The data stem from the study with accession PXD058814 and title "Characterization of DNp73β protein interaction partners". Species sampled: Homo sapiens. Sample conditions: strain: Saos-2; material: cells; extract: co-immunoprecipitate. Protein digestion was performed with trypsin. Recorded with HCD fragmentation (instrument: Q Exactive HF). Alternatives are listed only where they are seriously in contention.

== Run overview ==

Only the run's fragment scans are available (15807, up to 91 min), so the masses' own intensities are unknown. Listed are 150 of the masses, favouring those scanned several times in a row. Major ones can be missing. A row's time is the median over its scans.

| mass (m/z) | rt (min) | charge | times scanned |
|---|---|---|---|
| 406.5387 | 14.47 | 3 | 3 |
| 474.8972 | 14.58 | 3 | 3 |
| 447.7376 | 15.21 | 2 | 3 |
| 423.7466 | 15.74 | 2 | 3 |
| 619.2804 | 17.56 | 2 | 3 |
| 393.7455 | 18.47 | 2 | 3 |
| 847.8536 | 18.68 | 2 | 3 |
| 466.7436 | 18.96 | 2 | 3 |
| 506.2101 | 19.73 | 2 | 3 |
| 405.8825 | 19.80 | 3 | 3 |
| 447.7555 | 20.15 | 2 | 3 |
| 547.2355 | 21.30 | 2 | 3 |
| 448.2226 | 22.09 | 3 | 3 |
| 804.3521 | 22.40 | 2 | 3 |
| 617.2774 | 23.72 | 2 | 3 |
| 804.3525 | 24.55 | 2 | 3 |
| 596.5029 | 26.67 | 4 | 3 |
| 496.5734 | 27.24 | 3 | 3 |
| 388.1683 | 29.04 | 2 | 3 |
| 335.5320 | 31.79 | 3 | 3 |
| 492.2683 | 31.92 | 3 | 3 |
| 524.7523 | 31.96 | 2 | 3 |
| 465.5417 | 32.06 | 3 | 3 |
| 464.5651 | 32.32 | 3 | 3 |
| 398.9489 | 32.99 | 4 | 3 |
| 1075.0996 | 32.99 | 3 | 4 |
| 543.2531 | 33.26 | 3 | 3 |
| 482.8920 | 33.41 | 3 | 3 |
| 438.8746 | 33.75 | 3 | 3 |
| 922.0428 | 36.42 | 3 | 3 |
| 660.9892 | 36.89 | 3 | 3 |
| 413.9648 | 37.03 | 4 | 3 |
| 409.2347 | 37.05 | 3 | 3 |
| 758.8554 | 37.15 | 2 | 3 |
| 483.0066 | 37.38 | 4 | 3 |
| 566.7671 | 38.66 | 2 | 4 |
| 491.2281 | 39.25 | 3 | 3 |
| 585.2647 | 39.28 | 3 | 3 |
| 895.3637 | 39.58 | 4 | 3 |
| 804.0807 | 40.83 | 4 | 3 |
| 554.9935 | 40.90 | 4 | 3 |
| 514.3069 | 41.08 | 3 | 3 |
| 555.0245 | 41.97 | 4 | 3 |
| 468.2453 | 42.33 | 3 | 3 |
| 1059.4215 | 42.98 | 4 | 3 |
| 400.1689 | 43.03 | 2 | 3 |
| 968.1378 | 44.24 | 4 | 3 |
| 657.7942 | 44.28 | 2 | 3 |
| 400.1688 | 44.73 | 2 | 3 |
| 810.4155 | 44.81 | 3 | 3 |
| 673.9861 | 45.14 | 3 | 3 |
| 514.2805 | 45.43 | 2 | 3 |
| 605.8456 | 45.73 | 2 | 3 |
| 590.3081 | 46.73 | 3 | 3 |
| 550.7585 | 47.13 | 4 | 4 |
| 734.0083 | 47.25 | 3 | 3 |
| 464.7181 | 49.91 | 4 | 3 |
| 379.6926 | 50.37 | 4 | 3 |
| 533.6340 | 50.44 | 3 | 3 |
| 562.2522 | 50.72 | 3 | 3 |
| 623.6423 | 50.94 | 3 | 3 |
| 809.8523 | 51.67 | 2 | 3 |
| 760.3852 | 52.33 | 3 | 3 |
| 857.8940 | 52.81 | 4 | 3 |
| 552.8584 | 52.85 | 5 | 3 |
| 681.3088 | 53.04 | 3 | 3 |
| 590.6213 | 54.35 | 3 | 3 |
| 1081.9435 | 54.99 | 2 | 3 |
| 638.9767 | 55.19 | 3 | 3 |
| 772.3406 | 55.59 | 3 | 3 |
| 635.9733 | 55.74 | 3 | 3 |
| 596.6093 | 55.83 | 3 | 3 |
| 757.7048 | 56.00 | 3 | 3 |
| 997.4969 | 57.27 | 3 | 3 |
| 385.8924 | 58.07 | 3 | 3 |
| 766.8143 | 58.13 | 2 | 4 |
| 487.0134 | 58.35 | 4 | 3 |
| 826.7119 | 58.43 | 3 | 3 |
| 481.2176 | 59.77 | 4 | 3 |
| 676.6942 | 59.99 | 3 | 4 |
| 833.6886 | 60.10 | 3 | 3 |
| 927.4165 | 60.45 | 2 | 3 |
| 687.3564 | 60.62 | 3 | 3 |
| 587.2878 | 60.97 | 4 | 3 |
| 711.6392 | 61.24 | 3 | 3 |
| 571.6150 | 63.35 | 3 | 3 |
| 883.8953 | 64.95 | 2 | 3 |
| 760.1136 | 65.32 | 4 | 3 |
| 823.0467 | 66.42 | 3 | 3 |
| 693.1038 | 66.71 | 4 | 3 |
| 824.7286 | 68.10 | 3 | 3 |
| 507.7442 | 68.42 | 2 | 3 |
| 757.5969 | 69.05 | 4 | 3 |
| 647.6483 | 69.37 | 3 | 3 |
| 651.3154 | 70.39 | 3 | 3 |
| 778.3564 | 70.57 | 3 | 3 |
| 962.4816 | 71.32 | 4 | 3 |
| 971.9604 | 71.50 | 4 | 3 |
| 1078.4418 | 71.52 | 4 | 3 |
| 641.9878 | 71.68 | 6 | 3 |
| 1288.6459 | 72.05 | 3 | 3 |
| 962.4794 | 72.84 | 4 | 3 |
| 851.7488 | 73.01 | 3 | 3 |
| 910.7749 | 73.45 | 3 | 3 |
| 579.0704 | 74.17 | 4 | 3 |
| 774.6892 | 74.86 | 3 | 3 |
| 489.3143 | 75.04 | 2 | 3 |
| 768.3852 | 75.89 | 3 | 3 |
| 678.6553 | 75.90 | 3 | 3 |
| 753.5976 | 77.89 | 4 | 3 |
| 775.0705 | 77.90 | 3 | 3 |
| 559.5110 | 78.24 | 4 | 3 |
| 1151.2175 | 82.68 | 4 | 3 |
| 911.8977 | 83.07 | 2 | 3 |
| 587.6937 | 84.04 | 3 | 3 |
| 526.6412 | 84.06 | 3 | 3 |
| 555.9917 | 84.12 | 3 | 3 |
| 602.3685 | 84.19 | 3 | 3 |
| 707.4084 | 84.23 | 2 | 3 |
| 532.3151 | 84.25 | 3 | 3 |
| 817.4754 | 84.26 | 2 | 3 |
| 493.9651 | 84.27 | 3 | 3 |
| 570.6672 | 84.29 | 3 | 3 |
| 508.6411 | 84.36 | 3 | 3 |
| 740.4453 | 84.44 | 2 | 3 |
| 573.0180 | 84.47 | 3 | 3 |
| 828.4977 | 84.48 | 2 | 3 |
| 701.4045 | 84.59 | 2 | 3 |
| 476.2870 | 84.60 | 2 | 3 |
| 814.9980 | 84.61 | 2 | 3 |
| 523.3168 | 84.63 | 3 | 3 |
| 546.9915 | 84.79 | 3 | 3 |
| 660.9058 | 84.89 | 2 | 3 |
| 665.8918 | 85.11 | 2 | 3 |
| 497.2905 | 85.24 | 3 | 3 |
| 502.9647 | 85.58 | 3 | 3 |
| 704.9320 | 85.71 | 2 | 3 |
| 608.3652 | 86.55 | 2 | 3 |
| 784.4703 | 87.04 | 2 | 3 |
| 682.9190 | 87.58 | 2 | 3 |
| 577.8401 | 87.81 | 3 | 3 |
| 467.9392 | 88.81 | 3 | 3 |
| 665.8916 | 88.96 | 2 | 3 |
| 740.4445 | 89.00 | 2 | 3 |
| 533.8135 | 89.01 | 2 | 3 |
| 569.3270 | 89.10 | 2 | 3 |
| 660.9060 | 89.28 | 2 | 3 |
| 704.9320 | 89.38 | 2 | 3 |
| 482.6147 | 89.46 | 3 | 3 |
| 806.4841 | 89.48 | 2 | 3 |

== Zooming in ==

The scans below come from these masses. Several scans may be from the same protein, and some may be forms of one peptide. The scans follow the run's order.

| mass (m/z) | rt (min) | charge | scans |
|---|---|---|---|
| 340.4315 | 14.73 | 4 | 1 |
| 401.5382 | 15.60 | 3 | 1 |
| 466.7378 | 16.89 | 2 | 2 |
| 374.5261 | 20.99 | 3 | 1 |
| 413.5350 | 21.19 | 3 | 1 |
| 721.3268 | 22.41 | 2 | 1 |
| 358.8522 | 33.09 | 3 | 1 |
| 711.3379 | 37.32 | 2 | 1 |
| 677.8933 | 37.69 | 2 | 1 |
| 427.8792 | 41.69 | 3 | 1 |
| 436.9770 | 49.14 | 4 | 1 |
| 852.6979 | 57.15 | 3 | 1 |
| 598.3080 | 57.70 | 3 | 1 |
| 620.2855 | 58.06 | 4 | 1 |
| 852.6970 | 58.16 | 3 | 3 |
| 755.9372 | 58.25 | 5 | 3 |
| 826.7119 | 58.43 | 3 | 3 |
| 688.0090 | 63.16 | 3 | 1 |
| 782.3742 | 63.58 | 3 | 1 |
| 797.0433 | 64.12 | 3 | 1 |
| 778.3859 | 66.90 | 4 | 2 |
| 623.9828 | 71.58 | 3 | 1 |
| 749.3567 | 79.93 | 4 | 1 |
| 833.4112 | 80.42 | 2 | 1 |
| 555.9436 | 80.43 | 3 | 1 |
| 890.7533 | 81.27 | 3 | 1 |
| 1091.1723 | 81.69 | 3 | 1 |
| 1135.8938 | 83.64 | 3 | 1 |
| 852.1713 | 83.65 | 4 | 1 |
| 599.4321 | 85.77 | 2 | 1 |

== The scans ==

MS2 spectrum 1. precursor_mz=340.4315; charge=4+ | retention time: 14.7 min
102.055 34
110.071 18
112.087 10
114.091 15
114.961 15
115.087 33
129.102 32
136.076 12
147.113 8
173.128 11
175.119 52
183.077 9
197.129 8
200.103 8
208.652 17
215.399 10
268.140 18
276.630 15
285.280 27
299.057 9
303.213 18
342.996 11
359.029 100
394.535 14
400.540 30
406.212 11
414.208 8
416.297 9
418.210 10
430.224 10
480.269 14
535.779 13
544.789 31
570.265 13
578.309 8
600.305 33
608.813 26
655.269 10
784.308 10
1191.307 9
Candidate sequences:
1) AAQEREEELKR (confident, 99%)
Peaks accounted for:
102.055 34 imm(E)
110.071 18 unassigned
112.087 10 imm(R-NH3)
114.091 15 unassigned
114.961 15 unassigned
115.087 33 a2
129.102 32 unassigned
136.076 12 unassigned
147.113 8 unassigned
173.128 11 unassigned
175.119 52 y1
183.077 9 unassigned
197.129 8 unassigned
200.103 8 unassigned
208.652 17 y3^2
215.399 10 unassigned
268.140 18 unassigned
276.630 15 unassigned
285.280 27 unassigned
299.057 9 unassigned
303.213 18 y2
342.996 11 unassigned
359.029 100 unassigned
394.535 14 unassigned
400.540 30 unassigned
406.212 11 y9^3
414.208 8 QER internal
416.297 9 y3
418.210 10 unassigned
430.224 10 unassigned
480.269 14 y7^2
535.779 13 y8-H2O^2
544.789 31 y8^2
570.265 13 unassigned
578.309 8 unassigned
600.305 33 y9-NH3^2
608.813 26 y9^2
655.269 10 unassigned
784.308 10 unassigned
1191.307 9 unassigned

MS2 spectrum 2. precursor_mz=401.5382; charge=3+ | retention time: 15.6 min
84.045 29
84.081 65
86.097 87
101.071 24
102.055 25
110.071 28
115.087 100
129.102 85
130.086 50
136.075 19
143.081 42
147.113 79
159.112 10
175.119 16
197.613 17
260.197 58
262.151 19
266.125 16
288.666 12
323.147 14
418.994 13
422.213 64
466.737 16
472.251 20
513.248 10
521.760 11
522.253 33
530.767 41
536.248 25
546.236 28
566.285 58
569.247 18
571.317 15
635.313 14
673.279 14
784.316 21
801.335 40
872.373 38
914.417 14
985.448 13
Against scan 1, the neutral mass is about 156.10 Da lighter. Moved by the same mass, divided by the ion's charge: scan 1's y2 to 147.11 (y1 here), y3 to 260.20 (y2 here), y8^2 to 466.74 (y7^2 here), y9^2 to 530.77 (y8^2 here).
Candidate sequences:
1) AAQEREEELK (confident, 99%)
Peaks accounted for:
84.045 29 imm(E-H2O)
84.081 65 imm(K-NH3)
86.097 87 imm(L/I)
101.071 24 imm(Q)
102.055 25 imm(E)
110.071 28 unassigned
115.087 100 a2
129.102 85 y1-H2O
130.086 50 y1-NH3
136.075 19 unassigned
143.081 42 b2
147.113 79 y1
159.112 10 unassigned
175.119 16 unassigned
197.613 17 unassigned
260.197 58 y2
262.151 19 unassigned
266.125 16 unassigned
288.666 12 unassigned
323.147 14 unassigned
418.994 13 unassigned
422.213 64 unassigned
466.737 16 y7^2
472.251 20 unassigned
513.248 10 unassigned
521.760 11 y8-H2O^2
522.253 33 y8-NH3^2
530.767 41 y8^2
536.248 25 unassigned
546.236 28 unassigned
566.285 58 y9^2
569.247 18 unassigned
571.317 15 unassigned
635.313 14 unassigned
673.279 14 unassigned
784.316 21 unassigned
801.335 40 unassigned
872.373 38 unassigned
914.417 14 unassigned
985.448 13 unassigned

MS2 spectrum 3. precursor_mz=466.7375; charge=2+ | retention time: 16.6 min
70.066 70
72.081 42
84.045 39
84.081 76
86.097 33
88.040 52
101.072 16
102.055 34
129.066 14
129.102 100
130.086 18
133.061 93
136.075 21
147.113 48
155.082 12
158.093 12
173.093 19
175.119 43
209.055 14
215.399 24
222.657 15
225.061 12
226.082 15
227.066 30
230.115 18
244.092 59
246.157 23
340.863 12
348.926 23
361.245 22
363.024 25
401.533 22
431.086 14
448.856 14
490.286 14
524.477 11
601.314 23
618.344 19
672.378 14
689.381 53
Candidate sequences:
1) DQAQETLK (confident, 99%)
Peaks accounted for:
70.066 70 unassigned
72.081 42 unassigned
84.045 39 imm(E-H2O)
84.081 76 imm(K-NH3)
86.097 33 imm(L/I)
88.040 52 a1
101.072 16 imm(Q)
102.055 34 imm(E)
129.066 14 unassigned
129.102 100 y1-H2O
130.086 18 y1-NH3
133.061 93 unassigned
136.075 21 unassigned
147.113 48 y1
155.082 12 unassigned
158.093 12 unassigned
173.093 19 unassigned
175.119 43 unassigned
209.055 14 unassigned
215.399 24 unassigned
222.657 15 unassigned
225.061 12 unassigned
226.082 15 b2-H2O
227.066 30 b2-NH3
230.115 18 unassigned
244.092 59 b2
246.157 23 unassigned
340.863 12 unassigned
348.926 23 unassigned
361.245 22 y3
363.024 25 unassigned
401.533 22 unassigned
431.086 14 unassigned
448.856 14 unassigned
490.286 14 y4
524.477 11 unassigned
601.314 23 y5-NH3
618.344 19 y5
672.378 14 unassigned
689.381 53 y6

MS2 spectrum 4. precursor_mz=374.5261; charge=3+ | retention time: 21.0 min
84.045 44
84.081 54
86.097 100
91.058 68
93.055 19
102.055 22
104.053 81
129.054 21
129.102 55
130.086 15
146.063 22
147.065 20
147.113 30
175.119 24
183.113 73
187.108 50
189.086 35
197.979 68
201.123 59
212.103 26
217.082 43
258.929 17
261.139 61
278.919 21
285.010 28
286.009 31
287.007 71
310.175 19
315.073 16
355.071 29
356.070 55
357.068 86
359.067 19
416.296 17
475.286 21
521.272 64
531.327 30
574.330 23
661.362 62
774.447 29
Candidate sequences:
1) MSELSSSRPK (fairly confident, 90%)
Peaks accounted for:
84.045 44 imm(E-H2O)
84.081 54 imm(K-NH3)
86.097 100 imm(L/I)
91.058 68 unassigned
93.055 19 unassigned
102.055 22 imm(E)
104.053 81 imm(M)
129.054 21 unassigned
129.102 55 y1-H2O
130.086 15 y1-NH3
146.063 22 unassigned
147.065 20 unassigned
147.113 30 y1
175.119 24 unassigned
183.113 73 unassigned
187.108 50 unassigned
189.086 35 unassigned
197.979 68 unassigned
201.123 59 unassigned
212.103 26 unassigned
217.082 43 unassigned
258.929 17 unassigned
261.139 61 unassigned
278.919 21 unassigned
285.010 28 unassigned
286.009 31 unassigned
287.007 71 unassigned
310.175 19 unassigned
315.073 16 unassigned
355.071 29 unassigned
356.070 55 unassigned
357.068 86 unassigned
359.067 19 unassigned
416.296 17 unassigned
475.286 21 unassigned
521.272 64 unassigned
531.327 30 unassigned
574.330 23 y5
661.362 62 y6
774.447 29 y7

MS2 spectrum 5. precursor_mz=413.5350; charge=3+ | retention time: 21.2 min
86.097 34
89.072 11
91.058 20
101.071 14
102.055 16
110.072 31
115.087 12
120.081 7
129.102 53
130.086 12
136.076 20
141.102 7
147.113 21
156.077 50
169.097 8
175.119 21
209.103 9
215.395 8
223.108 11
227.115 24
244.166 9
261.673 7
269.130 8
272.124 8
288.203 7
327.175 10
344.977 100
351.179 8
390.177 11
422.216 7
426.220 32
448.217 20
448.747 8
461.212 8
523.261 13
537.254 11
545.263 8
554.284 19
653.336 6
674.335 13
Candidate sequences:
1) VNHATPSAAYAH (confident, 99%)
Peaks accounted for:
86.097 34 unassigned
89.072 11 unassigned
91.058 20 unassigned
101.071 14 unassigned
102.055 16 unassigned
110.072 31 imm(H)
115.087 12 unassigned
120.081 7 unassigned
129.102 53 unassigned
130.086 12 unassigned
136.076 20 imm(Y)
141.102 7 unassigned
147.113 21 unassigned
156.077 50 y1
169.097 8 unassigned
175.119 21 unassigned
209.103 9 y2-H2O
215.395 8 unassigned
223.108 11 unassigned
227.115 24 y2
244.166 9 unassigned
261.673 7 unassigned
269.130 8 unassigned
272.124 8 unassigned
288.203 7 unassigned
327.175 10 unassigned
344.977 100 unassigned
351.179 8 b3
390.177 11 y3
422.216 7 b4
426.220 32 unassigned
448.217 20 unassigned
448.747 8 unassigned
461.212 8 y4
523.261 13 b5
537.254 11 unassigned
545.263 8 unassigned
554.284 19 unassigned
653.336 6 unassigned
674.335 13 unassigned

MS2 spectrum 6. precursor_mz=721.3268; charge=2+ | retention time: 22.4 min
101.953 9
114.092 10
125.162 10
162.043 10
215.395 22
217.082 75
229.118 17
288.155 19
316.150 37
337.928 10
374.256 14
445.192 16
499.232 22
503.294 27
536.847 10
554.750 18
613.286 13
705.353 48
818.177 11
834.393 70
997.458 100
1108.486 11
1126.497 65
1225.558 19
Candidate sequences:
1) TDVEYESDEKAR (confident, 99%)
Peaks accounted for:
101.953 9 unassigned
114.092 10 unassigned
125.162 10 unassigned
162.043 10 unassigned
215.395 22 unassigned
217.082 75 b2
229.118 17 VE internal
288.155 19 a3
316.150 37 b3
337.928 10 unassigned
374.256 14 y3
445.192 16 b4
499.232 22 y8^2
503.294 27 y4
536.847 10 unassigned
554.750 18 y9-H2O^2
613.286 13 y10^2
705.353 48 y6
818.177 11 unassigned
834.393 70 y7
997.458 100 y8
1108.486 11 y9-H2O
1126.497 65 y9
1225.558 19 y10

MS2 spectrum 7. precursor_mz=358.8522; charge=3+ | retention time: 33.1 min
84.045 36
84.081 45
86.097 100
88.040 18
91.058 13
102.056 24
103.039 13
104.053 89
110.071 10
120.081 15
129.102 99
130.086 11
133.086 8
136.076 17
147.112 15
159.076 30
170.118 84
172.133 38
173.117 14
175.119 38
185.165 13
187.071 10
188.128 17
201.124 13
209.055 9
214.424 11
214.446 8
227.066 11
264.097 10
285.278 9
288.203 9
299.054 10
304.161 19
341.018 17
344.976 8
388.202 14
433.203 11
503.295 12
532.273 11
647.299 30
Candidate sequences:
1) DALKDVEER (confident, 99%)
Peaks accounted for:
84.045 36 imm(E-H2O)
84.081 45 imm(K-NH3)
86.097 100 imm(L/I)
88.040 18 a1
91.058 13 unassigned
102.056 24 imm(E)
103.039 13 unassigned
104.053 89 unassigned
110.071 10 unassigned
120.081 15 unassigned
129.102 99 unassigned
130.086 11 unassigned
133.086 8 unassigned
136.076 17 unassigned
147.112 15 unassigned
159.076 30 a2
170.118 84 unassigned
172.133 38 unassigned
173.117 14 unassigned
175.119 38 y1
185.165 13 unassigned
187.071 10 b2
188.128 17 unassigned
201.124 13 unassigned
209.055 9 unassigned
214.424 11 unassigned
214.446 8 unassigned
227.066 11 unassigned
264.097 10 unassigned
285.278 9 unassigned
288.203 9 unassigned
299.054 10 unassigned
304.161 19 y2
341.018 17 unassigned
344.976 8 unassigned
388.202 14 y6^2
433.203 11 y3
503.295 12 unassigned
532.273 11 y4
647.299 30 y5

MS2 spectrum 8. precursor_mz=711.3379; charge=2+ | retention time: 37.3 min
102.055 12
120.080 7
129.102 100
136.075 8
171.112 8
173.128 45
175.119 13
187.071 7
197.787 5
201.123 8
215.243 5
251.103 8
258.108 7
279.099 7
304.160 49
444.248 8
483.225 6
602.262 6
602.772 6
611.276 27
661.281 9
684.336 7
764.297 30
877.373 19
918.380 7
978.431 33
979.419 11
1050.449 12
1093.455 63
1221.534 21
Candidate sequences:
1) SIKDTICNQDER (confident, 99%)
Peaks accounted for:
102.055 12 imm(E)
120.080 7 unassigned
129.102 100 unassigned
136.075 8 unassigned
171.112 8 unassigned
173.128 45 a2
175.119 13 y1
187.071 7 unassigned
197.787 5 unassigned
201.123 8 b2
215.243 5 unassigned
251.103 8 unassigned
258.108 7 unassigned
279.099 7 unassigned
304.160 49 y2
444.248 8 b4
483.225 6 unassigned
602.262 6 unassigned
602.772 6 y10-NH3^2
611.276 27 y10^2
661.281 9 y5
684.336 7 unassigned
764.297 30 y6
877.373 19 y7
918.380 7 unassigned
978.431 33 y8
979.419 11 unassigned
1050.449 12 unassigned
1093.455 63 y9
1221.534 21 y10

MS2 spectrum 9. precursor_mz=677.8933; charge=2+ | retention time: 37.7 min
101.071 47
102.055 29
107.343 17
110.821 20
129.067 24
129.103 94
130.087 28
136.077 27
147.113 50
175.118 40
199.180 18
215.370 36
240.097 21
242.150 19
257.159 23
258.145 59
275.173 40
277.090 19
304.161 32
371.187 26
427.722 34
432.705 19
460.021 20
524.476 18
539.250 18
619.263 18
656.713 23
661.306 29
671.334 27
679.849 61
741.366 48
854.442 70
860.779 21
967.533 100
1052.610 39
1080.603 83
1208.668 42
Candidate sequences:
1) RAQQEQLLLQK (confident, 99%)
Peaks accounted for:
101.071 47 imm(Q)
102.055 29 imm(E)
107.343 17 unassigned
110.821 20 unassigned
129.067 24 unassigned
129.103 94 y1-H2O
130.087 28 y1-NH3
136.077 27 unassigned
147.113 50 y1
175.118 40 unassigned
199.180 18 unassigned
215.370 36 unassigned
240.097 21 unassigned
242.150 19 QL internal
257.159 23 y2-H2O
258.145 59 y2-NH3
275.173 40 y2
277.090 19 unassigned
304.161 32 unassigned
371.187 26 b6^2
427.722 34 b7^2
432.705 19 unassigned
460.021 20 unassigned
524.476 18 unassigned
539.250 18 unassigned
619.263 18 unassigned
656.713 23 unassigned
661.306 29 unassigned
671.334 27 unassigned
679.849 61 unassigned
741.366 48 b6
854.442 70 b7
860.779 21 unassigned
967.533 100 b8
1052.610 39 unassigned
1080.603 83 b9
1208.668 42 b10

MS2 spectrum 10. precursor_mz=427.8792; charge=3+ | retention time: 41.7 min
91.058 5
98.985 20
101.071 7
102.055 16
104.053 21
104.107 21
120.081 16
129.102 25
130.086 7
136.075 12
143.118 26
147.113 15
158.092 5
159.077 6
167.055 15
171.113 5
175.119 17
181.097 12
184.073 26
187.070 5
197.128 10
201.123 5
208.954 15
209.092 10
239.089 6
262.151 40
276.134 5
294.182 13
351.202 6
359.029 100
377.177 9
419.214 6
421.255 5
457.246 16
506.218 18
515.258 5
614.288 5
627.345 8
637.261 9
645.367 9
Candidate sequences:
1) KQFQLMEN[Deamidated]SR (confident, 99%)
Peaks accounted for:
91.058 5 unassigned
98.985 20 unassigned
101.071 7 imm(Q)
102.055 16 imm(E)
104.053 21 imm(M)
104.107 21 unassigned
120.081 16 imm(F)
129.102 25 unassigned
130.086 7 unassigned
136.075 12 unassigned
143.118 26 unassigned
147.113 15 unassigned
158.092 5 y1-NH3
159.077 6 unassigned
167.055 15 unassigned
171.113 5 unassigned
175.119 17 y1
181.097 12 unassigned
184.073 26 unassigned
187.070 5 unassigned
197.128 10 unassigned
201.123 5 unassigned
208.954 15 unassigned
209.092 10 unassigned
239.089 6 unassigned
262.151 40 y2
276.134 5 unassigned
294.182 13 unassigned
351.202 6 unassigned
359.029 100 unassigned
377.177 9 y3
419.214 6 unassigned
421.255 5 unassigned
457.246 16 unassigned
506.218 18 y4
515.258 5 b4-NH3
614.288 5 unassigned
627.345 8 unassigned
637.261 9 y5
645.367 9 b5

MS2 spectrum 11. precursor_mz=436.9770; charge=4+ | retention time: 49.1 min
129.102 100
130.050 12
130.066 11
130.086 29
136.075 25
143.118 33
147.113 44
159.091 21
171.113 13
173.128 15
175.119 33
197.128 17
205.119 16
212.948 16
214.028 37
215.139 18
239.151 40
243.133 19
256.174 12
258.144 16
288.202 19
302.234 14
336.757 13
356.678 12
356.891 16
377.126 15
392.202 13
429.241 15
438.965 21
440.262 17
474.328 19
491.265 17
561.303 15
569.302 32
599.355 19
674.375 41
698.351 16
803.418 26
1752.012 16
Candidate sequences:
1) VRPSEEMLELEKER (confident, 99%)
Peaks accounted for:
129.102 100 unassigned
130.050 12 unassigned
130.066 11 unassigned
130.086 29 unassigned
136.075 25 unassigned
143.118 33 unassigned
147.113 44 unassigned
159.091 21 unassigned
171.113 13 unassigned
173.128 15 unassigned
175.119 33 y1
197.128 17 unassigned
205.119 16 unassigned
212.948 16 unassigned
214.028 37 unassigned
215.139 18 unassigned
239.151 40 b2-NH3
243.133 19 unassigned
256.174 12 b2
258.144 16 unassigned
288.202 19 unassigned
302.234 14 unassigned
336.757 13 unassigned
356.678 12 unassigned
356.891 16 unassigned
377.126 15 unassigned
392.202 13 unassigned
429.241 15 unassigned
438.965 21 unassigned
440.262 17 b4
474.328 19 unassigned
491.265 17 unassigned
561.303 15 y4
569.302 32 b5
599.355 19 unassigned
674.375 41 y5
698.351 16 b6
803.418 26 y6
1752.012 16 unassigned

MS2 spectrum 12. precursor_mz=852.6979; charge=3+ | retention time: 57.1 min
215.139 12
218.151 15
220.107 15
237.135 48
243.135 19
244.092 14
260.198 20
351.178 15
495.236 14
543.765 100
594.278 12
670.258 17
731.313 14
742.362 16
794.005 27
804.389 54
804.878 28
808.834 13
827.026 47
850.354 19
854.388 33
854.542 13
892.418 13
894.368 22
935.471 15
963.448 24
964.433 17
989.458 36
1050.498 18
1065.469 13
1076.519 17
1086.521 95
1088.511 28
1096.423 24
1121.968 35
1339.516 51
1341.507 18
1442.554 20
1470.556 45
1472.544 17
Candidate sequences:
1) SADRDWYSDNEMPPEALSQGC[Carbamidomethyl]K (fairly confident, 90%)
Peaks accounted for:
215.139 12 unassigned
218.151 15 unassigned
220.107 15 unassigned
237.135 48 unassigned
243.135 19 unassigned
244.092 14 NE internal
260.198 20 unassigned
351.178 15 unassigned
495.236 14 y9^2
543.765 100 y10^2
594.278 12 unassigned
670.258 17 b11^2
731.313 14 b6
742.362 16 unassigned
794.005 27 unassigned
804.389 54 unassigned
804.878 28 unassigned
808.834 13 unassigned
827.026 47 unassigned
850.354 19 unassigned
854.388 33 unassigned
854.542 13 unassigned
892.418 13 y8
894.368 22 b7
935.471 15 unassigned
963.448 24 unassigned
964.433 17 unassigned
989.458 36 y9
1050.498 18 unassigned
1065.469 13 unassigned
1076.519 17 unassigned
1086.521 95 y10
1088.511 28 unassigned
1096.423 24 b9
1121.968 35 unassigned
1339.516 51 b11
1341.507 18 unassigned
1442.554 20 a12
1470.556 45 b12
1472.544 17 unassigned

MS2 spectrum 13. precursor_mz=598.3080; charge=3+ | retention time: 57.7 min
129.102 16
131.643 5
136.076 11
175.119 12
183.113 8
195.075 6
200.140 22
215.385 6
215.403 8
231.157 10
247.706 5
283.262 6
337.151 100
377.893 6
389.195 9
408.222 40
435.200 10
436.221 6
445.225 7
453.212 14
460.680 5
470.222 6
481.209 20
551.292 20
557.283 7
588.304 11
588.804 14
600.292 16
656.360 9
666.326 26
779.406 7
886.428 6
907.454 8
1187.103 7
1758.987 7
Candidate sequences:
1) AKEDIVTEQIDFSAAR (confident, 99%)
Peaks accounted for:
129.102 16 unassigned
131.643 5 unassigned
136.076 11 unassigned
175.119 12 y1
183.113 8 b2-NH3
195.075 6 unassigned
200.140 22 b2
215.385 6 unassigned
215.403 8 unassigned
231.157 10 unassigned
247.706 5 unassigned
283.262 6 unassigned
337.151 100 unassigned
377.893 6 unassigned
389.195 9 unassigned
408.222 40 unassigned
435.200 10 unassigned
436.221 6 unassigned
445.225 7 y8-H2O^2
453.212 14 unassigned
460.680 5 unassigned
470.222 6 unassigned
481.209 20 unassigned
551.292 20 y5
557.283 7 b5
588.304 11 unassigned
588.804 14 unassigned
600.292 16 unassigned
656.360 9 b6
666.326 26 y6
779.406 7 y7
886.428 6 unassigned
907.454 8 y8
1187.103 7 unassigned
1758.987 7 unassigned

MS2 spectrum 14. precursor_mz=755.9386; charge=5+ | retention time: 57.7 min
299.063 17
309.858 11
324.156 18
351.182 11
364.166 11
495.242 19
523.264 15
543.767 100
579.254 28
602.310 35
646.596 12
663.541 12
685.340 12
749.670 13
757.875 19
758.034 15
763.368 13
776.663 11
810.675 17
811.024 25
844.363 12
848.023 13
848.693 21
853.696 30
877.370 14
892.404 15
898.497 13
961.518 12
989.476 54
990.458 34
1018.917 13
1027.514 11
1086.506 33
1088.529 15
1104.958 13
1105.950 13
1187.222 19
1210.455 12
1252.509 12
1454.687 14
Compared with scan 12, the neutral mass is about 1219.58 Da heavier. Shared peaks include that scan's y8, y9, y9^2, y10 and y10^2.
Candidate sequences:
1) VNHATPSAAYAHSADRDWYSDNEMPPEALSQGC[Carbamidomethyl]K (fairly confident, 90%)
Peaks accounted for:
299.063 17 unassigned
309.858 11 unassigned
324.156 18 PPE internal
351.182 11 b3
364.166 11 y3
495.242 19 y9^2
523.264 15 b5
543.767 100 y10^2
579.254 28 y5
602.310 35 b6-H2O
646.596 12 unassigned
663.541 12 unassigned
685.340 12 unassigned
749.670 13 unassigned
757.875 19 unassigned
758.034 15 unassigned
763.368 13 y7
776.663 11 unassigned
810.675 17 b22^3
811.024 25 unassigned
844.363 12 unassigned
848.023 13 unassigned
848.693 21 unassigned
853.696 30 b23^3
877.370 14 unassigned
892.404 15 y8
898.497 13 unassigned
961.518 12 unassigned
989.476 54 y9
990.458 34 unassigned
1018.917 13 unassigned
1027.514 11 unassigned
1086.506 33 y10
1088.529 15 unassigned
1104.958 13 unassigned
1105.950 13 unassigned
1187.222 19 unassigned
1210.455 12 unassigned
1252.509 12 unassigned
1454.687 14 unassigned

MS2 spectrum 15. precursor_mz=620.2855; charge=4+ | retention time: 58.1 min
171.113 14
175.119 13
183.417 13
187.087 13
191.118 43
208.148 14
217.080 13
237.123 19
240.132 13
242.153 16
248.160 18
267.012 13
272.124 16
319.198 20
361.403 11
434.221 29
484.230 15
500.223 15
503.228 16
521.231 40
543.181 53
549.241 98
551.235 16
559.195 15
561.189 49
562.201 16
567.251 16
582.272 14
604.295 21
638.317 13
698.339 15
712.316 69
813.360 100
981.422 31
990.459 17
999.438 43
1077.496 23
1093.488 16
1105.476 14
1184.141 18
Candidate sequences:
1) AFKQYANDNGVDGVWTYDDATK (fairly confident, 90%)
Peaks accounted for:
171.113 14 unassigned
175.119 13 unassigned
183.417 13 unassigned
187.087 13 unassigned
191.118 43 a2
208.148 14 unassigned
217.080 13 unassigned
237.123 19 unassigned
240.132 13 unassigned
242.153 16 unassigned
248.160 18 y2
267.012 13 unassigned
272.124 16 GVD internal
319.198 20 y3
361.403 11 unassigned
434.221 29 y4
484.230 15 unassigned
500.223 15 y8^2
503.228 16 unassigned
521.231 40 unassigned
543.181 53 unassigned
549.241 98 y5
551.235 16 unassigned
559.195 15 unassigned
561.189 49 unassigned
562.201 16 unassigned
567.251 16 unassigned
582.272 14 unassigned
604.295 21 unassigned
638.317 13 b5
698.339 15 unassigned
712.316 69 y6
813.360 100 y7
981.422 31 y8-H2O
990.459 17 unassigned
999.438 43 y8
1077.496 23 unassigned
1093.488 16 unassigned
1105.476 14 unassigned
1184.141 18 unassigned

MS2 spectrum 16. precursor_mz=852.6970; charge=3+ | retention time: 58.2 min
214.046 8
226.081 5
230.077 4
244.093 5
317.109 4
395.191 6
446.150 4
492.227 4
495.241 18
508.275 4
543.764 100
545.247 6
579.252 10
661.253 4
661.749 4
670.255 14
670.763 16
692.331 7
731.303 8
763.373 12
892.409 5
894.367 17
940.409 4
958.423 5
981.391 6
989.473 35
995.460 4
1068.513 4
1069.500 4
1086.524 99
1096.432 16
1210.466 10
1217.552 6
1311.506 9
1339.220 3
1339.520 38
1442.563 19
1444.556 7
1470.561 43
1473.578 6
The same precursor as scan 12. Shared peaks include that scan's b11, b11^2, b12, y8, y9, y9^2, y10 and y10^2.
Candidate sequences:
1) SADRDWYSDNEMPPEALSQGC[Carbamidomethyl]K (confident, 99%)
Peaks accounted for:
214.046 8 unassigned
226.081 5 NE-H2O internal
230.077 4 DN internal
244.093 5 NE internal
317.109 4 SDN internal
395.191 6 PPEA internal
446.150 4 SDNE internal
492.227 4 y4
495.241 18 y9^2
508.275 4 PPEAL internal
543.764 100 y10^2
545.247 6 unassigned
579.252 10 y5
661.253 4 b11-H2O^2
661.749 4 b11-NH3^2
670.255 14 b11^2
670.763 16 b11^2 isotope
692.331 7 y6
731.303 8 b6
763.373 12 y7
892.409 5 y8
894.367 17 b7
940.409 4 unassigned
958.423 5 unassigned
981.391 6 b8
989.473 35 y9
995.460 4 unassigned
1068.513 4 y10-H2O
1069.500 4 y10-NH3
1086.524 99 y10
1096.432 16 b9
1210.466 10 b10
1217.552 6 y11
1311.506 9 unassigned
1339.220 3 unassigned
1339.520 38 b11
1442.563 19 a12
1444.556 7 unassigned
1470.561 43 b12
1473.578 6 unassigned

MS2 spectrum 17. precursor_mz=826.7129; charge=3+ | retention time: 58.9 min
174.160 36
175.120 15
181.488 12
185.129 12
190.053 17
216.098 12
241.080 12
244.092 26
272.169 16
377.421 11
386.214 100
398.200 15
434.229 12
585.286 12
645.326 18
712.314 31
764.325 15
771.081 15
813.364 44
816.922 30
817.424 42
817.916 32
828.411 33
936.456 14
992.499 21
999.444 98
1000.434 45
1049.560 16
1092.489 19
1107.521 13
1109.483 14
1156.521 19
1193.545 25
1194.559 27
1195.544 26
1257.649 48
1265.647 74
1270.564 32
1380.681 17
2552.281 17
The same neutral mass as scan 15, at another charge. Shared peaks include scan 15's y4, y6, y7 and y8.
Candidate sequences:
1) AFKQYANDNGVDGVWTYDDATK (fairly confident, 90%)
Peaks accounted for:
174.160 36 unassigned
175.120 15 unassigned
181.488 12 unassigned
185.129 12 unassigned
190.053 17 unassigned
216.098 12 unassigned
241.080 12 unassigned
244.092 26 unassigned
272.169 16 unassigned
377.421 11 unassigned
386.214 100 unassigned
398.200 15 unassigned
434.229 12 y4
585.286 12 unassigned
645.326 18 unassigned
712.314 31 y6
764.325 15 unassigned
771.081 15 unassigned
813.364 44 y7
816.922 30 unassigned
817.424 42 unassigned
817.916 32 unassigned
828.411 33 unassigned
936.456 14 unassigned
992.499 21 unassigned
999.444 98 y8
1000.434 45 unassigned
1049.560 16 unassigned
1092.489 19 b10-NH3
1107.521 13 unassigned
1109.483 14 b10
1156.521 19 unassigned
1193.545 25 unassigned
1194.559 27 unassigned
1195.544 26 y21-NH3^2
1257.649 48 unassigned
1265.647 74 unassigned
1270.564 32 y11
1380.681 17 unassigned
2552.281 17 unassigned

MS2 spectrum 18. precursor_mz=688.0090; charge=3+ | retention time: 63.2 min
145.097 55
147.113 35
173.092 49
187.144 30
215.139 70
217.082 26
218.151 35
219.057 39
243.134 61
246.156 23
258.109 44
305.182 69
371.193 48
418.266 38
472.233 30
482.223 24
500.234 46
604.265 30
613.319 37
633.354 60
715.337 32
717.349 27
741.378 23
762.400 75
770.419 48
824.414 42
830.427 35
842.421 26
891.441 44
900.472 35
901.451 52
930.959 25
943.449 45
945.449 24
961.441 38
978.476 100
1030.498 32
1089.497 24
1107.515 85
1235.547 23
Candidate sequences:
1) LEQEIQTLESEESQISAK (confident, 99%)
Peaks accounted for:
145.097 55 unassigned
147.113 35 y1
173.092 49 unassigned
187.144 30 unassigned
215.139 70 a2
217.082 26 ES internal
218.151 35 y2
219.057 39 unassigned
243.134 61 b2
246.156 23 unassigned
258.109 44 EQ internal
305.182 69 y3
371.193 48 b3
418.266 38 y4
472.233 30 unassigned
482.223 24 b4-H2O
500.234 46 b4
604.265 30 unassigned
613.319 37 b5
633.354 60 y6
715.337 32 unassigned
717.349 27 unassigned
741.378 23 b6
762.400 75 y7
770.419 48 unassigned
824.414 42 b7-H2O
830.427 35 unassigned
842.421 26 b7
891.441 44 y8
900.472 35 unassigned
901.451 52 y16-H2O^2
930.959 25 unassigned
943.449 45 unassigned
945.449 24 unassigned
961.441 38 y9-NH3
978.476 100 y9
1030.498 32 unassigned
1089.497 24 y10-H2O
1107.515 85 y10
1235.547 23 unassigned
Further peaks fit a co-eluting peptide: RAEDGSVIDYELIDQDAR [z=3] - 246.16 (y2) | 604.27 (y5) | 715.34 (b7) | 717.35 (y6) | 943.45 (b9) | 1235.55 (b11)

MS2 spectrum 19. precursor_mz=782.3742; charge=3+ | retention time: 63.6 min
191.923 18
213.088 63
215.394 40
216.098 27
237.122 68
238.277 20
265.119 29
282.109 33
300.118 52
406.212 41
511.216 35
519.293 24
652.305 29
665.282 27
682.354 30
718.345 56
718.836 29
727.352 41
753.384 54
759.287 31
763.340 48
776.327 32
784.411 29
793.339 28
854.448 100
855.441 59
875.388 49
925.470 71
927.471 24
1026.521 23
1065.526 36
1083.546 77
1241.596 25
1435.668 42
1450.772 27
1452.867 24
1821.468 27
Candidate sequences:
1) TYNTNAQVPDSAGTATAYLCGVK (confident, 99%)
Peaks accounted for:
191.923 18 unassigned
213.088 63 PD internal
215.394 40 unassigned
216.098 27 NT internal
237.122 68 a2
238.277 20 unassigned
265.119 29 b2
282.109 33 unassigned
300.118 52 PDS internal
406.212 41 y4
511.216 35 unassigned
519.293 24 y5
652.305 29 unassigned
665.282 27 b6
682.354 30 y6
718.345 56 y15-H2O^2
718.836 29 y15-NH3^2
727.352 41 y15^2
753.384 54 y7
759.287 31 unassigned
763.340 48 unassigned
776.327 32 b7-NH3
784.411 29 unassigned
793.339 28 b7
854.448 100 y8
855.441 59 unassigned
875.388 49 b8-NH3
925.470 71 y9
927.471 24 unassigned
1026.521 23 y10
1065.526 36 y11-H2O
1083.546 77 y11
1241.596 25 y13
1435.668 42 y15-H2O
1450.772 27 unassigned
1452.867 24 unassigned
1821.468 27 unassigned

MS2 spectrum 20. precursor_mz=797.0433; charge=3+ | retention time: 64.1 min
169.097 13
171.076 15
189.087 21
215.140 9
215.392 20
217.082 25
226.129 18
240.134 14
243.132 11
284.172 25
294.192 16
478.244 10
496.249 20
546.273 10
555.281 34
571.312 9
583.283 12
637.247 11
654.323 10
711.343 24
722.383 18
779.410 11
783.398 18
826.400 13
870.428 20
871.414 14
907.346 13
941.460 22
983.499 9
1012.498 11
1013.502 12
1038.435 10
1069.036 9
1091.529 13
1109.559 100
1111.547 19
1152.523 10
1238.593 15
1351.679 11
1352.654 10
Candidate sequences:
1) SEGDNYSATLLEPAASSLSPDHK (confident, 99%)
Peaks accounted for:
169.097 13 PA internal
171.076 15 unassigned
189.087 21 a2
215.140 9 TL internal
215.392 20 unassigned
217.082 25 b2
226.129 18 unassigned
240.134 14 PAA internal
243.132 11 LE internal
284.172 25 y2
294.192 16 unassigned
478.244 10 y4-H2O
496.249 20 y4
546.273 10 y11-H2O^2
555.281 34 y11^2
571.312 9 unassigned
583.283 12 y5
637.247 11 unassigned
654.323 10 unassigned
711.343 24 unassigned
722.383 18 unassigned
779.410 11 unassigned
783.398 18 y7
826.400 13 unassigned
870.428 20 y8
871.414 14 unassigned
907.346 13 b9-H2O
941.460 22 y9
983.499 9 unassigned
1012.498 11 y10
1013.502 12 y10 isotope
1038.435 10 b10
1069.036 9 unassigned
1091.529 13 y11-H2O
1109.559 100 y11
1111.547 19 unassigned
1152.523 10 unassigned
1238.593 15 y12
1351.679 11 y13
1352.654 10 unassigned

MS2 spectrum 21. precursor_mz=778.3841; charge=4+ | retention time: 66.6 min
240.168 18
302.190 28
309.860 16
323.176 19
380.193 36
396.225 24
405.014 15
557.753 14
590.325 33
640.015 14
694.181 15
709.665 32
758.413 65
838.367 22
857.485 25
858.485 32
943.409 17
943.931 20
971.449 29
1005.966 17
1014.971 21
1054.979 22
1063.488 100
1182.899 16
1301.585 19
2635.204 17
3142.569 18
Candidate sequences:
1) GPPQPLPAVQPSGPINMEETRPEGSYFSK (fairly confident, 90%)
Peaks accounted for:
240.168 18 unassigned
302.190 28 unassigned
309.860 16 unassigned
323.176 19 unassigned
380.193 36 b4
396.225 24 PAVQ internal
405.014 15 unassigned
557.753 14 unassigned
590.325 33 b6
640.015 14 unassigned
694.181 15 unassigned
709.665 32 unassigned
758.413 65 b8
838.367 22 unassigned
857.485 25 b9
858.485 32 unassigned
943.409 17 unassigned
943.931 20 unassigned
971.449 29 y17^2
1005.966 17 y18-H2O^2
1014.971 21 y18^2
1054.979 22 y19-NH3^2
1063.488 100 y19^2
1182.899 16 unassigned
1301.585 19 unassigned
2635.204 17 unassigned
3142.569 18 unassigned

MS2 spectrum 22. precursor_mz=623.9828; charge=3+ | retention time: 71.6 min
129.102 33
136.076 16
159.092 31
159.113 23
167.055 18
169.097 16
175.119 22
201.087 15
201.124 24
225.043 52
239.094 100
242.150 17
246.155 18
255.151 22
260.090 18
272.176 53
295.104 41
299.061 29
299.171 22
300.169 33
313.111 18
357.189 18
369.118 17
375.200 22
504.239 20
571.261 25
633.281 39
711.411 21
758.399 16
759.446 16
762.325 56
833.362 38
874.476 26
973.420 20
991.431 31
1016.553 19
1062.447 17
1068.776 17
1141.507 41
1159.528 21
Candidate sequences:
1) WLLQGIPAGTAEEEEAR (confident, 99%)
Peaks accounted for:
129.102 33 unassigned
136.076 16 unassigned
159.092 31 imm(W)
159.113 23 unassigned
167.055 18 unassigned
169.097 16 PA internal
175.119 22 y1
201.087 15 AE internal
201.124 24 unassigned
225.043 52 unassigned
239.094 100 unassigned
242.150 17 LQ internal
246.155 18 y2
255.151 22 unassigned
260.090 18 unassigned
272.176 53 a2
295.104 41 unassigned
299.061 29 unassigned
299.171 22 LQG internal
300.169 33 b2
313.111 18 unassigned
357.189 18 y3-H2O
369.118 17 unassigned
375.200 22 y3
504.239 20 y4
571.261 25 y11-H2O^2
633.281 39 y5
711.411 21 b6
758.399 16 unassigned
759.446 16 unassigned
762.325 56 y6
833.362 38 y7
874.476 26 unassigned
973.420 20 y9-H2O
991.431 31 y9
1016.553 19 unassigned
1062.447 17 unassigned
1068.776 17 unassigned
1141.507 41 y11-H2O
1159.528 21 y11

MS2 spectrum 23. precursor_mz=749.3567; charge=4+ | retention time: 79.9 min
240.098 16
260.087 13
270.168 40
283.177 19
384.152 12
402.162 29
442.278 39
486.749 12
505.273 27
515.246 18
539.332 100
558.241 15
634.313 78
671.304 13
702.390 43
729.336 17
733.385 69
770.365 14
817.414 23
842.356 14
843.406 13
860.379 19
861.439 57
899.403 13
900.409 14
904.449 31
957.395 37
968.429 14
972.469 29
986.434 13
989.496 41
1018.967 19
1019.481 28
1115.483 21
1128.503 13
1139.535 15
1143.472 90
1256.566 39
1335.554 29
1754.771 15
Candidate sequences: none found
Part of the spectrum fits: SGDAAIVDMVPGKPMC[Carbamidomethyl]VESFSDYPPLGR [z=4] - 260.09 (b3) | 402.16 (b5) | 442.28 (y4) | 515.25 (b6) | 539.33 (y5) | 702.39 (y6) | 860.38 (b9) | 904.45 (y8)

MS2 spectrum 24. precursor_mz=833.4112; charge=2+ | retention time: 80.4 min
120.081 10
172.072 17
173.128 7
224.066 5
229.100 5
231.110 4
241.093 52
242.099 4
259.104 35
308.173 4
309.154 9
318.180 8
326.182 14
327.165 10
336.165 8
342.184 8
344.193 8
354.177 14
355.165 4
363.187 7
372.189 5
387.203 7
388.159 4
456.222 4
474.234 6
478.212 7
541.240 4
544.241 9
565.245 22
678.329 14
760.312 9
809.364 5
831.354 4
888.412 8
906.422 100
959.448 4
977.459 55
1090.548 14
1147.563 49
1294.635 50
Candidate sequences:
1) GNSIFGLAPMLSDTDK (confident, 99%)
Peaks accounted for:
120.081 10 imm(F)
172.072 17 b2
173.128 7 unassigned
224.066 5 unassigned
229.100 5 PM internal
231.110 4 a3
241.093 52 b3-H2O
242.099 4 unassigned
259.104 35 b3
308.173 4 unassigned
309.154 9 unassigned
318.180 8 IFG internal
326.182 14 unassigned
327.165 10 unassigned
336.165 8 unassigned
342.184 8 PML internal
344.193 8 a4
354.177 14 b4-H2O
355.165 4 unassigned
363.187 7 y3
372.189 5 b4
387.203 7 unassigned
388.159 4 unassigned
456.222 4 unassigned
474.234 6 unassigned
478.212 7 y4
541.240 4 unassigned
544.241 9 PMLSD internal
565.245 22 y5
678.329 14 y6
760.312 9 unassigned
809.364 5 y7
831.354 4 unassigned
888.412 8 y8-H2O
906.422 100 y8
959.448 4 y9-H2O
977.459 55 y9
1090.548 14 y10
1147.563 49 y11
1294.635 50 y12

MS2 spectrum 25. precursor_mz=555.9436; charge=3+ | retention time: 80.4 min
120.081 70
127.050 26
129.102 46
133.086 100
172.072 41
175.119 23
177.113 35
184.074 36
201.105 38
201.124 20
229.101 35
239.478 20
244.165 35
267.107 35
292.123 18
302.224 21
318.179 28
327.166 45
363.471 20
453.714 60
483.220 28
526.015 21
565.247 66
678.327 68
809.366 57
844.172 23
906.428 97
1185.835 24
The same neutral mass as scan 24, at another charge and at about the same time. Recurring here: that scan's b2, y5, y6, y7 and y8.
Candidate sequences:
1) GNSIFGLAPMLSDTDK (fairly confident, 90%)
Peaks accounted for:
120.081 70 imm(F)
127.050 26 unassigned
129.102 46 y1-H2O
133.086 100 unassigned
172.072 41 b2
175.119 23 unassigned
177.113 35 unassigned
184.074 36 unassigned
201.105 38 PM-CO internal
201.124 20 SI internal
229.101 35 PM internal
239.478 20 unassigned
244.165 35 unassigned
267.107 35 unassigned
292.123 18 unassigned
302.224 21 unassigned
318.179 28 IFG internal
327.166 45 unassigned
363.471 20 unassigned
453.714 60 y8^2
483.220 28 unassigned
526.015 21 unassigned
565.247 66 y5
678.327 68 y6
809.366 57 y7
844.172 23 unassigned
906.428 97 y8
1185.835 24 unassigned

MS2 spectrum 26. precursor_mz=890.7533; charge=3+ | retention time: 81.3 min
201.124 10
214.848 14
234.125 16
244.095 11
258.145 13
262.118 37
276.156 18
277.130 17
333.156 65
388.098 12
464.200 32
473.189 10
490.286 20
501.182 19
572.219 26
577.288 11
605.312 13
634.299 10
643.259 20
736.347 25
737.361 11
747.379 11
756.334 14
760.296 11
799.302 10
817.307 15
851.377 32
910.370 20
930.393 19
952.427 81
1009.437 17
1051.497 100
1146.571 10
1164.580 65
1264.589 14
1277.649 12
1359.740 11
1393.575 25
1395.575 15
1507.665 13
Candidate sequences:
1) NFAMIGLGC[Carbamidomethyl]GEGGEIIVTDMDTIEK (confident, 99%)
Peaks accounted for:
201.124 10 VT internal
214.848 14 unassigned
234.125 16 a2
244.095 11 unassigned
258.145 13 y2-H2O
262.118 37 b2
276.156 18 y2
277.130 17 unassigned
333.156 65 b3
388.098 12 unassigned
464.200 32 b4
473.189 10 unassigned
490.286 20 y4
501.182 19 unassigned
572.219 26 unassigned
577.288 11 b5
605.312 13 y5
634.299 10 b6
643.259 20 unassigned
736.347 25 y6
737.361 11 unassigned
747.379 11 b7
756.334 14 unassigned
760.296 11 unassigned
799.302 10 unassigned
817.307 15 unassigned
851.377 32 y7
910.370 20 unassigned
930.393 19 unassigned
952.427 81 y8
1009.437 17 unassigned
1051.497 100 y9
1146.571 10 y10-H2O
1164.580 65 y10
1264.589 14 unassigned
1277.649 12 y11
1359.740 11 unassigned
1393.575 25 b14
1395.575 15 unassigned
1507.665 13 unassigned

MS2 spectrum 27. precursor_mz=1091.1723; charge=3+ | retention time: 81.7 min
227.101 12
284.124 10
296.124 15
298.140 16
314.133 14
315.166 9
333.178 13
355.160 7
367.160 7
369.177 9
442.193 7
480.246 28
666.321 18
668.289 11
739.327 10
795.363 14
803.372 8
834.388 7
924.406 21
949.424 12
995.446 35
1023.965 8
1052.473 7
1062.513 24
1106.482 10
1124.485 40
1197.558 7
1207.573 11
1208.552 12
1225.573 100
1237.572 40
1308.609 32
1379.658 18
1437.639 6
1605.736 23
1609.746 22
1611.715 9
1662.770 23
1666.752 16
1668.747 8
Candidate sequences:
1) KSDLFQDDLYPDTAGPEAALEAEEWFEGK (confident, 99%)
Peaks accounted for:
227.101 12 PE internal
284.124 10 GPE internal
296.124 15 unassigned
298.140 16 PEA internal
314.133 14 b3-NH3
315.166 9 y3-H2O
333.178 13 y3
355.160 7 AGPE internal
367.160 7 unassigned
369.177 9 PEAA internal
442.193 7 PDTAG internal
480.246 28 y4
666.321 18 y5
668.289 11 unassigned
739.327 10 unassigned
795.363 14 y6
803.372 8 y14^2
834.388 7 b7
924.406 21 y7
949.424 12 b8
995.446 35 y8
1023.965 8 y19^2
1052.473 7 unassigned
1062.513 24 b9
1106.482 10 y9-H2O
1124.485 40 y9
1197.558 7 unassigned
1207.573 11 b10-H2O
1208.552 12 b10-NH3
1225.573 100 b10
1237.572 40 y10
1308.609 32 y11
1379.658 18 y12
1437.639 6 b12
1605.736 23 y14
1609.746 22 b14
1611.715 9 unassigned
1662.770 23 y15
1666.752 16 b15
1668.747 8 unassigned

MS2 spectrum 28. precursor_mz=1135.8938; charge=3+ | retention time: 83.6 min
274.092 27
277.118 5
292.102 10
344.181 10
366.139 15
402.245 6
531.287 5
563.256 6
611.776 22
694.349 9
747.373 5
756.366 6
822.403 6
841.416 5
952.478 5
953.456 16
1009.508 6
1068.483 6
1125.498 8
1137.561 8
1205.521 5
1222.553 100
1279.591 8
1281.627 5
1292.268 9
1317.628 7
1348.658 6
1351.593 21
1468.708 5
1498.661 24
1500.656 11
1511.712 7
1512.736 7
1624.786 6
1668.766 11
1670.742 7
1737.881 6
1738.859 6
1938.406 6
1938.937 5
Candidate sequences:
1) TELLTLDPHNVDYLLGLFEPGDMQYELNR (confident, 99%)
Peaks accounted for:
274.092 27 unassigned
277.118 5 FE internal
292.102 10 unassigned
344.181 10 b3
366.139 15 unassigned
402.245 6 y3
531.287 5 y4
563.256 6 y9^2
611.776 22 y10^2
694.349 9 y5
747.373 5 b13-H2O^2
756.366 6 b13^2
822.403 6 y6
841.416 5 unassigned
952.478 5 unassigned
953.456 16 y7
1009.508 6 unassigned
1068.483 6 y8
1125.498 8 y9
1137.561 8 unassigned
1205.521 5 y10-NH3
1222.553 100 y10
1279.591 8 unassigned
1281.627 5 unassigned
1292.268 9 unassigned
1317.628 7 unassigned
1348.658 6 b12
1351.593 21 y11
1468.708 5 unassigned
1498.661 24 y12
1500.656 11 unassigned
1511.712 7 b13
1512.736 7 unassigned
1624.786 6 unassigned
1668.766 11 y14
1670.742 7 unassigned
1737.881 6 b15
1738.859 6 unassigned
1938.406 6 unassigned
1938.937 5 unassigned

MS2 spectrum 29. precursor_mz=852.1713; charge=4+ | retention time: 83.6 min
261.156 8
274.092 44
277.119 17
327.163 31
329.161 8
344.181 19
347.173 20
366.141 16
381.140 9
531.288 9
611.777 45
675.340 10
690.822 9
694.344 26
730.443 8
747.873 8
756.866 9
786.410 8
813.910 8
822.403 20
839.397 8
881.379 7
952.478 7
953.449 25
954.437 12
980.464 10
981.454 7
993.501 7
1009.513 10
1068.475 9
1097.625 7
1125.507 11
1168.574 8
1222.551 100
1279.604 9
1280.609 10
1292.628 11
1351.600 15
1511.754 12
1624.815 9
The same neutral mass as scan 28, in a different charge state and at about the same time. Shared peaks include scan 28's y5, y6, y7, y8, y9, y10, y10^2 and y11.
Candidate sequences:
1) TELLTLDPHNVDYLLGLFEPGDMQYELNR (fairly confident, 90%)
Peaks accounted for:
261.156 8 unassigned
274.092 44 unassigned
277.119 17 FE internal
327.163 31 unassigned
329.161 8 unassigned
344.181 19 b3
347.173 20 unassigned
366.141 16 unassigned
381.140 9 unassigned
531.288 9 y4
611.777 45 y10^2
675.340 10 unassigned
690.822 9 unassigned
694.344 26 y5
730.443 8 unassigned
747.873 8 unassigned
756.866 9 unassigned
786.410 8 b7
813.910 8 unassigned
822.403 20 y6
839.397 8 unassigned
881.379 7 unassigned
952.478 7 unassigned
953.449 25 y7
954.437 12 unassigned
980.464 10 unassigned
981.454 7 unassigned
993.501 7 unassigned
1009.513 10 unassigned
1068.475 9 y8
1097.625 7 unassigned
1125.507 11 y9
1168.574 8 unassigned
1222.551 100 y10
1279.604 9 unassigned
1280.609 10 unassigned
1292.628 11 b23^2
1351.600 15 y11
1511.754 12 b13
1624.815 9 b14

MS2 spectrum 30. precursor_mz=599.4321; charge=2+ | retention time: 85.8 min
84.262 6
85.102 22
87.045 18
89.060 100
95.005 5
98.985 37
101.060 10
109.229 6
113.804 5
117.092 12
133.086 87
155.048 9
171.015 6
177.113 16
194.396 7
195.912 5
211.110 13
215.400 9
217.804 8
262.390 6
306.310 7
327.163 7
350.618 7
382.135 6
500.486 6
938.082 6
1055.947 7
Candidate sequences: unassigned

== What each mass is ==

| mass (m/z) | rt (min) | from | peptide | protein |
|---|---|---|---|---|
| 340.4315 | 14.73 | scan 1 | AAQEREEELKR | PALM2AKAP2 |
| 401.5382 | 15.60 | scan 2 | AAQEREEELK | PALM2AKAP2 |
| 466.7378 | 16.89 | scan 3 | DQAQETLK | ALPL |
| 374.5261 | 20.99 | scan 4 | MSELSSSRPK | HLTF |
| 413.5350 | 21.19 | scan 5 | VNHATPSAAYAH | ALPL |
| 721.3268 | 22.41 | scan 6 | TDVEYESDEKAR | ALPL |
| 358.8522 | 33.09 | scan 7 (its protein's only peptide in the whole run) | DALKDVEER | MAGEC1 (or a close relative) (rests on one peptide) |
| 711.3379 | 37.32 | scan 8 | SIKDTICNQDER | CORO1C |
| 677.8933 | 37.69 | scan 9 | RAQQEQLLLQK | PALM2AKAP2 |
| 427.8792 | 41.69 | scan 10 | KQFQLMEN[Deamidated]SR | PALM2AKAP2 |
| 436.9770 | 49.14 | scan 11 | VRPSEEMLELEKER | PALM2AKAP2 |
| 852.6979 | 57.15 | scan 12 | SADRDWYSDNEMPPEALSQGC[Carbamidomethyl]K | ALPL |
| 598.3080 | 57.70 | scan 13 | AKEDIVTEQIDFSAAR | PALM2AKAP2 |
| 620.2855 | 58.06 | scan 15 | AFKQYANDNGVDGVWTYDDATK | spg of Streptococcus sp., a contaminant |
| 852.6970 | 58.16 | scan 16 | SADRDWYSDNEMPPEALSQGC[Carbamidomethyl]K | ALPL |
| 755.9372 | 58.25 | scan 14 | VNHATPSAAYAHSADRDWYSDNEMPPEALSQGC[Carbamidomethyl]K | ALPL |
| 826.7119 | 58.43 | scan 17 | AFKQYANDNGVDGVWTYDDATK | spg of Streptococcus sp., a contaminant |
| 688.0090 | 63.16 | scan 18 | LEQEIQTLESEESQISAK | PALM2AKAP2 |
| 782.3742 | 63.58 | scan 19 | TYNTNAQVPDSAGTATAYLCGVK | ALPL |
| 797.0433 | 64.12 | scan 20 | SEGDNYSATLLEPAASSLSPDHK | PALM2AKAP2 |
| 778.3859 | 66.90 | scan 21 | GPPQPLPAVQPSGPINMEETRPEGSYFSK | PALM2AKAP2 |
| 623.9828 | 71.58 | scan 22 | WLLQGIPAGTAEEEEAR | PALM2AKAP2 |
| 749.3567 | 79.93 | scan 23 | unknown | - |
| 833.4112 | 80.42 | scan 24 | GNSIFGLAPMLSDTDK | ALPL |
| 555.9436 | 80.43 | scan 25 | GNSIFGLAPMLSDTDK | ALPL |
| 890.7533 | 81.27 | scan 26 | NFAMIGLGC[Carbamidomethyl]GEGGEIIVTDMDTIEK | UBA1 |
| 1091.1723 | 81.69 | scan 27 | KSDLFQDDLYPDTAGPEAALEAEEWFEGK | CORO1C |
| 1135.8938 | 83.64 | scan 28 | TELLTLDPHNVDYLLGLFEPGDMQYELNR | ALPL |
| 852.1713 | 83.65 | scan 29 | TELLTLDPHNVDYLLGLFEPGDMQYELNR | ALPL |
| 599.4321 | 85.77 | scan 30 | unknown | - |

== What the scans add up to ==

- Scans 1, 2, 9, 10, 11, 13, 18, 20, 21 and 22: 10 peptides of PALM2-AKAP2 fusion protein (PALM2AKAP2, Q9Y2D5). These scans cover residues 50-66, 87-104, 208-230, 440-453, 503-513, 543-568, 886-914 and 959-969 of its 1103 residues.
- Scans 3, 5, 6, 12, 14, 16, 19, 24, 25, 28 and 29: 8 peptides of Alkaline phosphatase, tissue-nonspecific isozyme (ALPL, P05186). These scans cover residues 31-38, 100-122, 169-202, 232-243, 273-301 and 392-407 of its 524 residues.
- Scans 8 and 27: 2 peptides of Coronin-1C (CORO1C, Q9ULV4). These scans cover residues 353-381 and 450-461 of its 474 residues.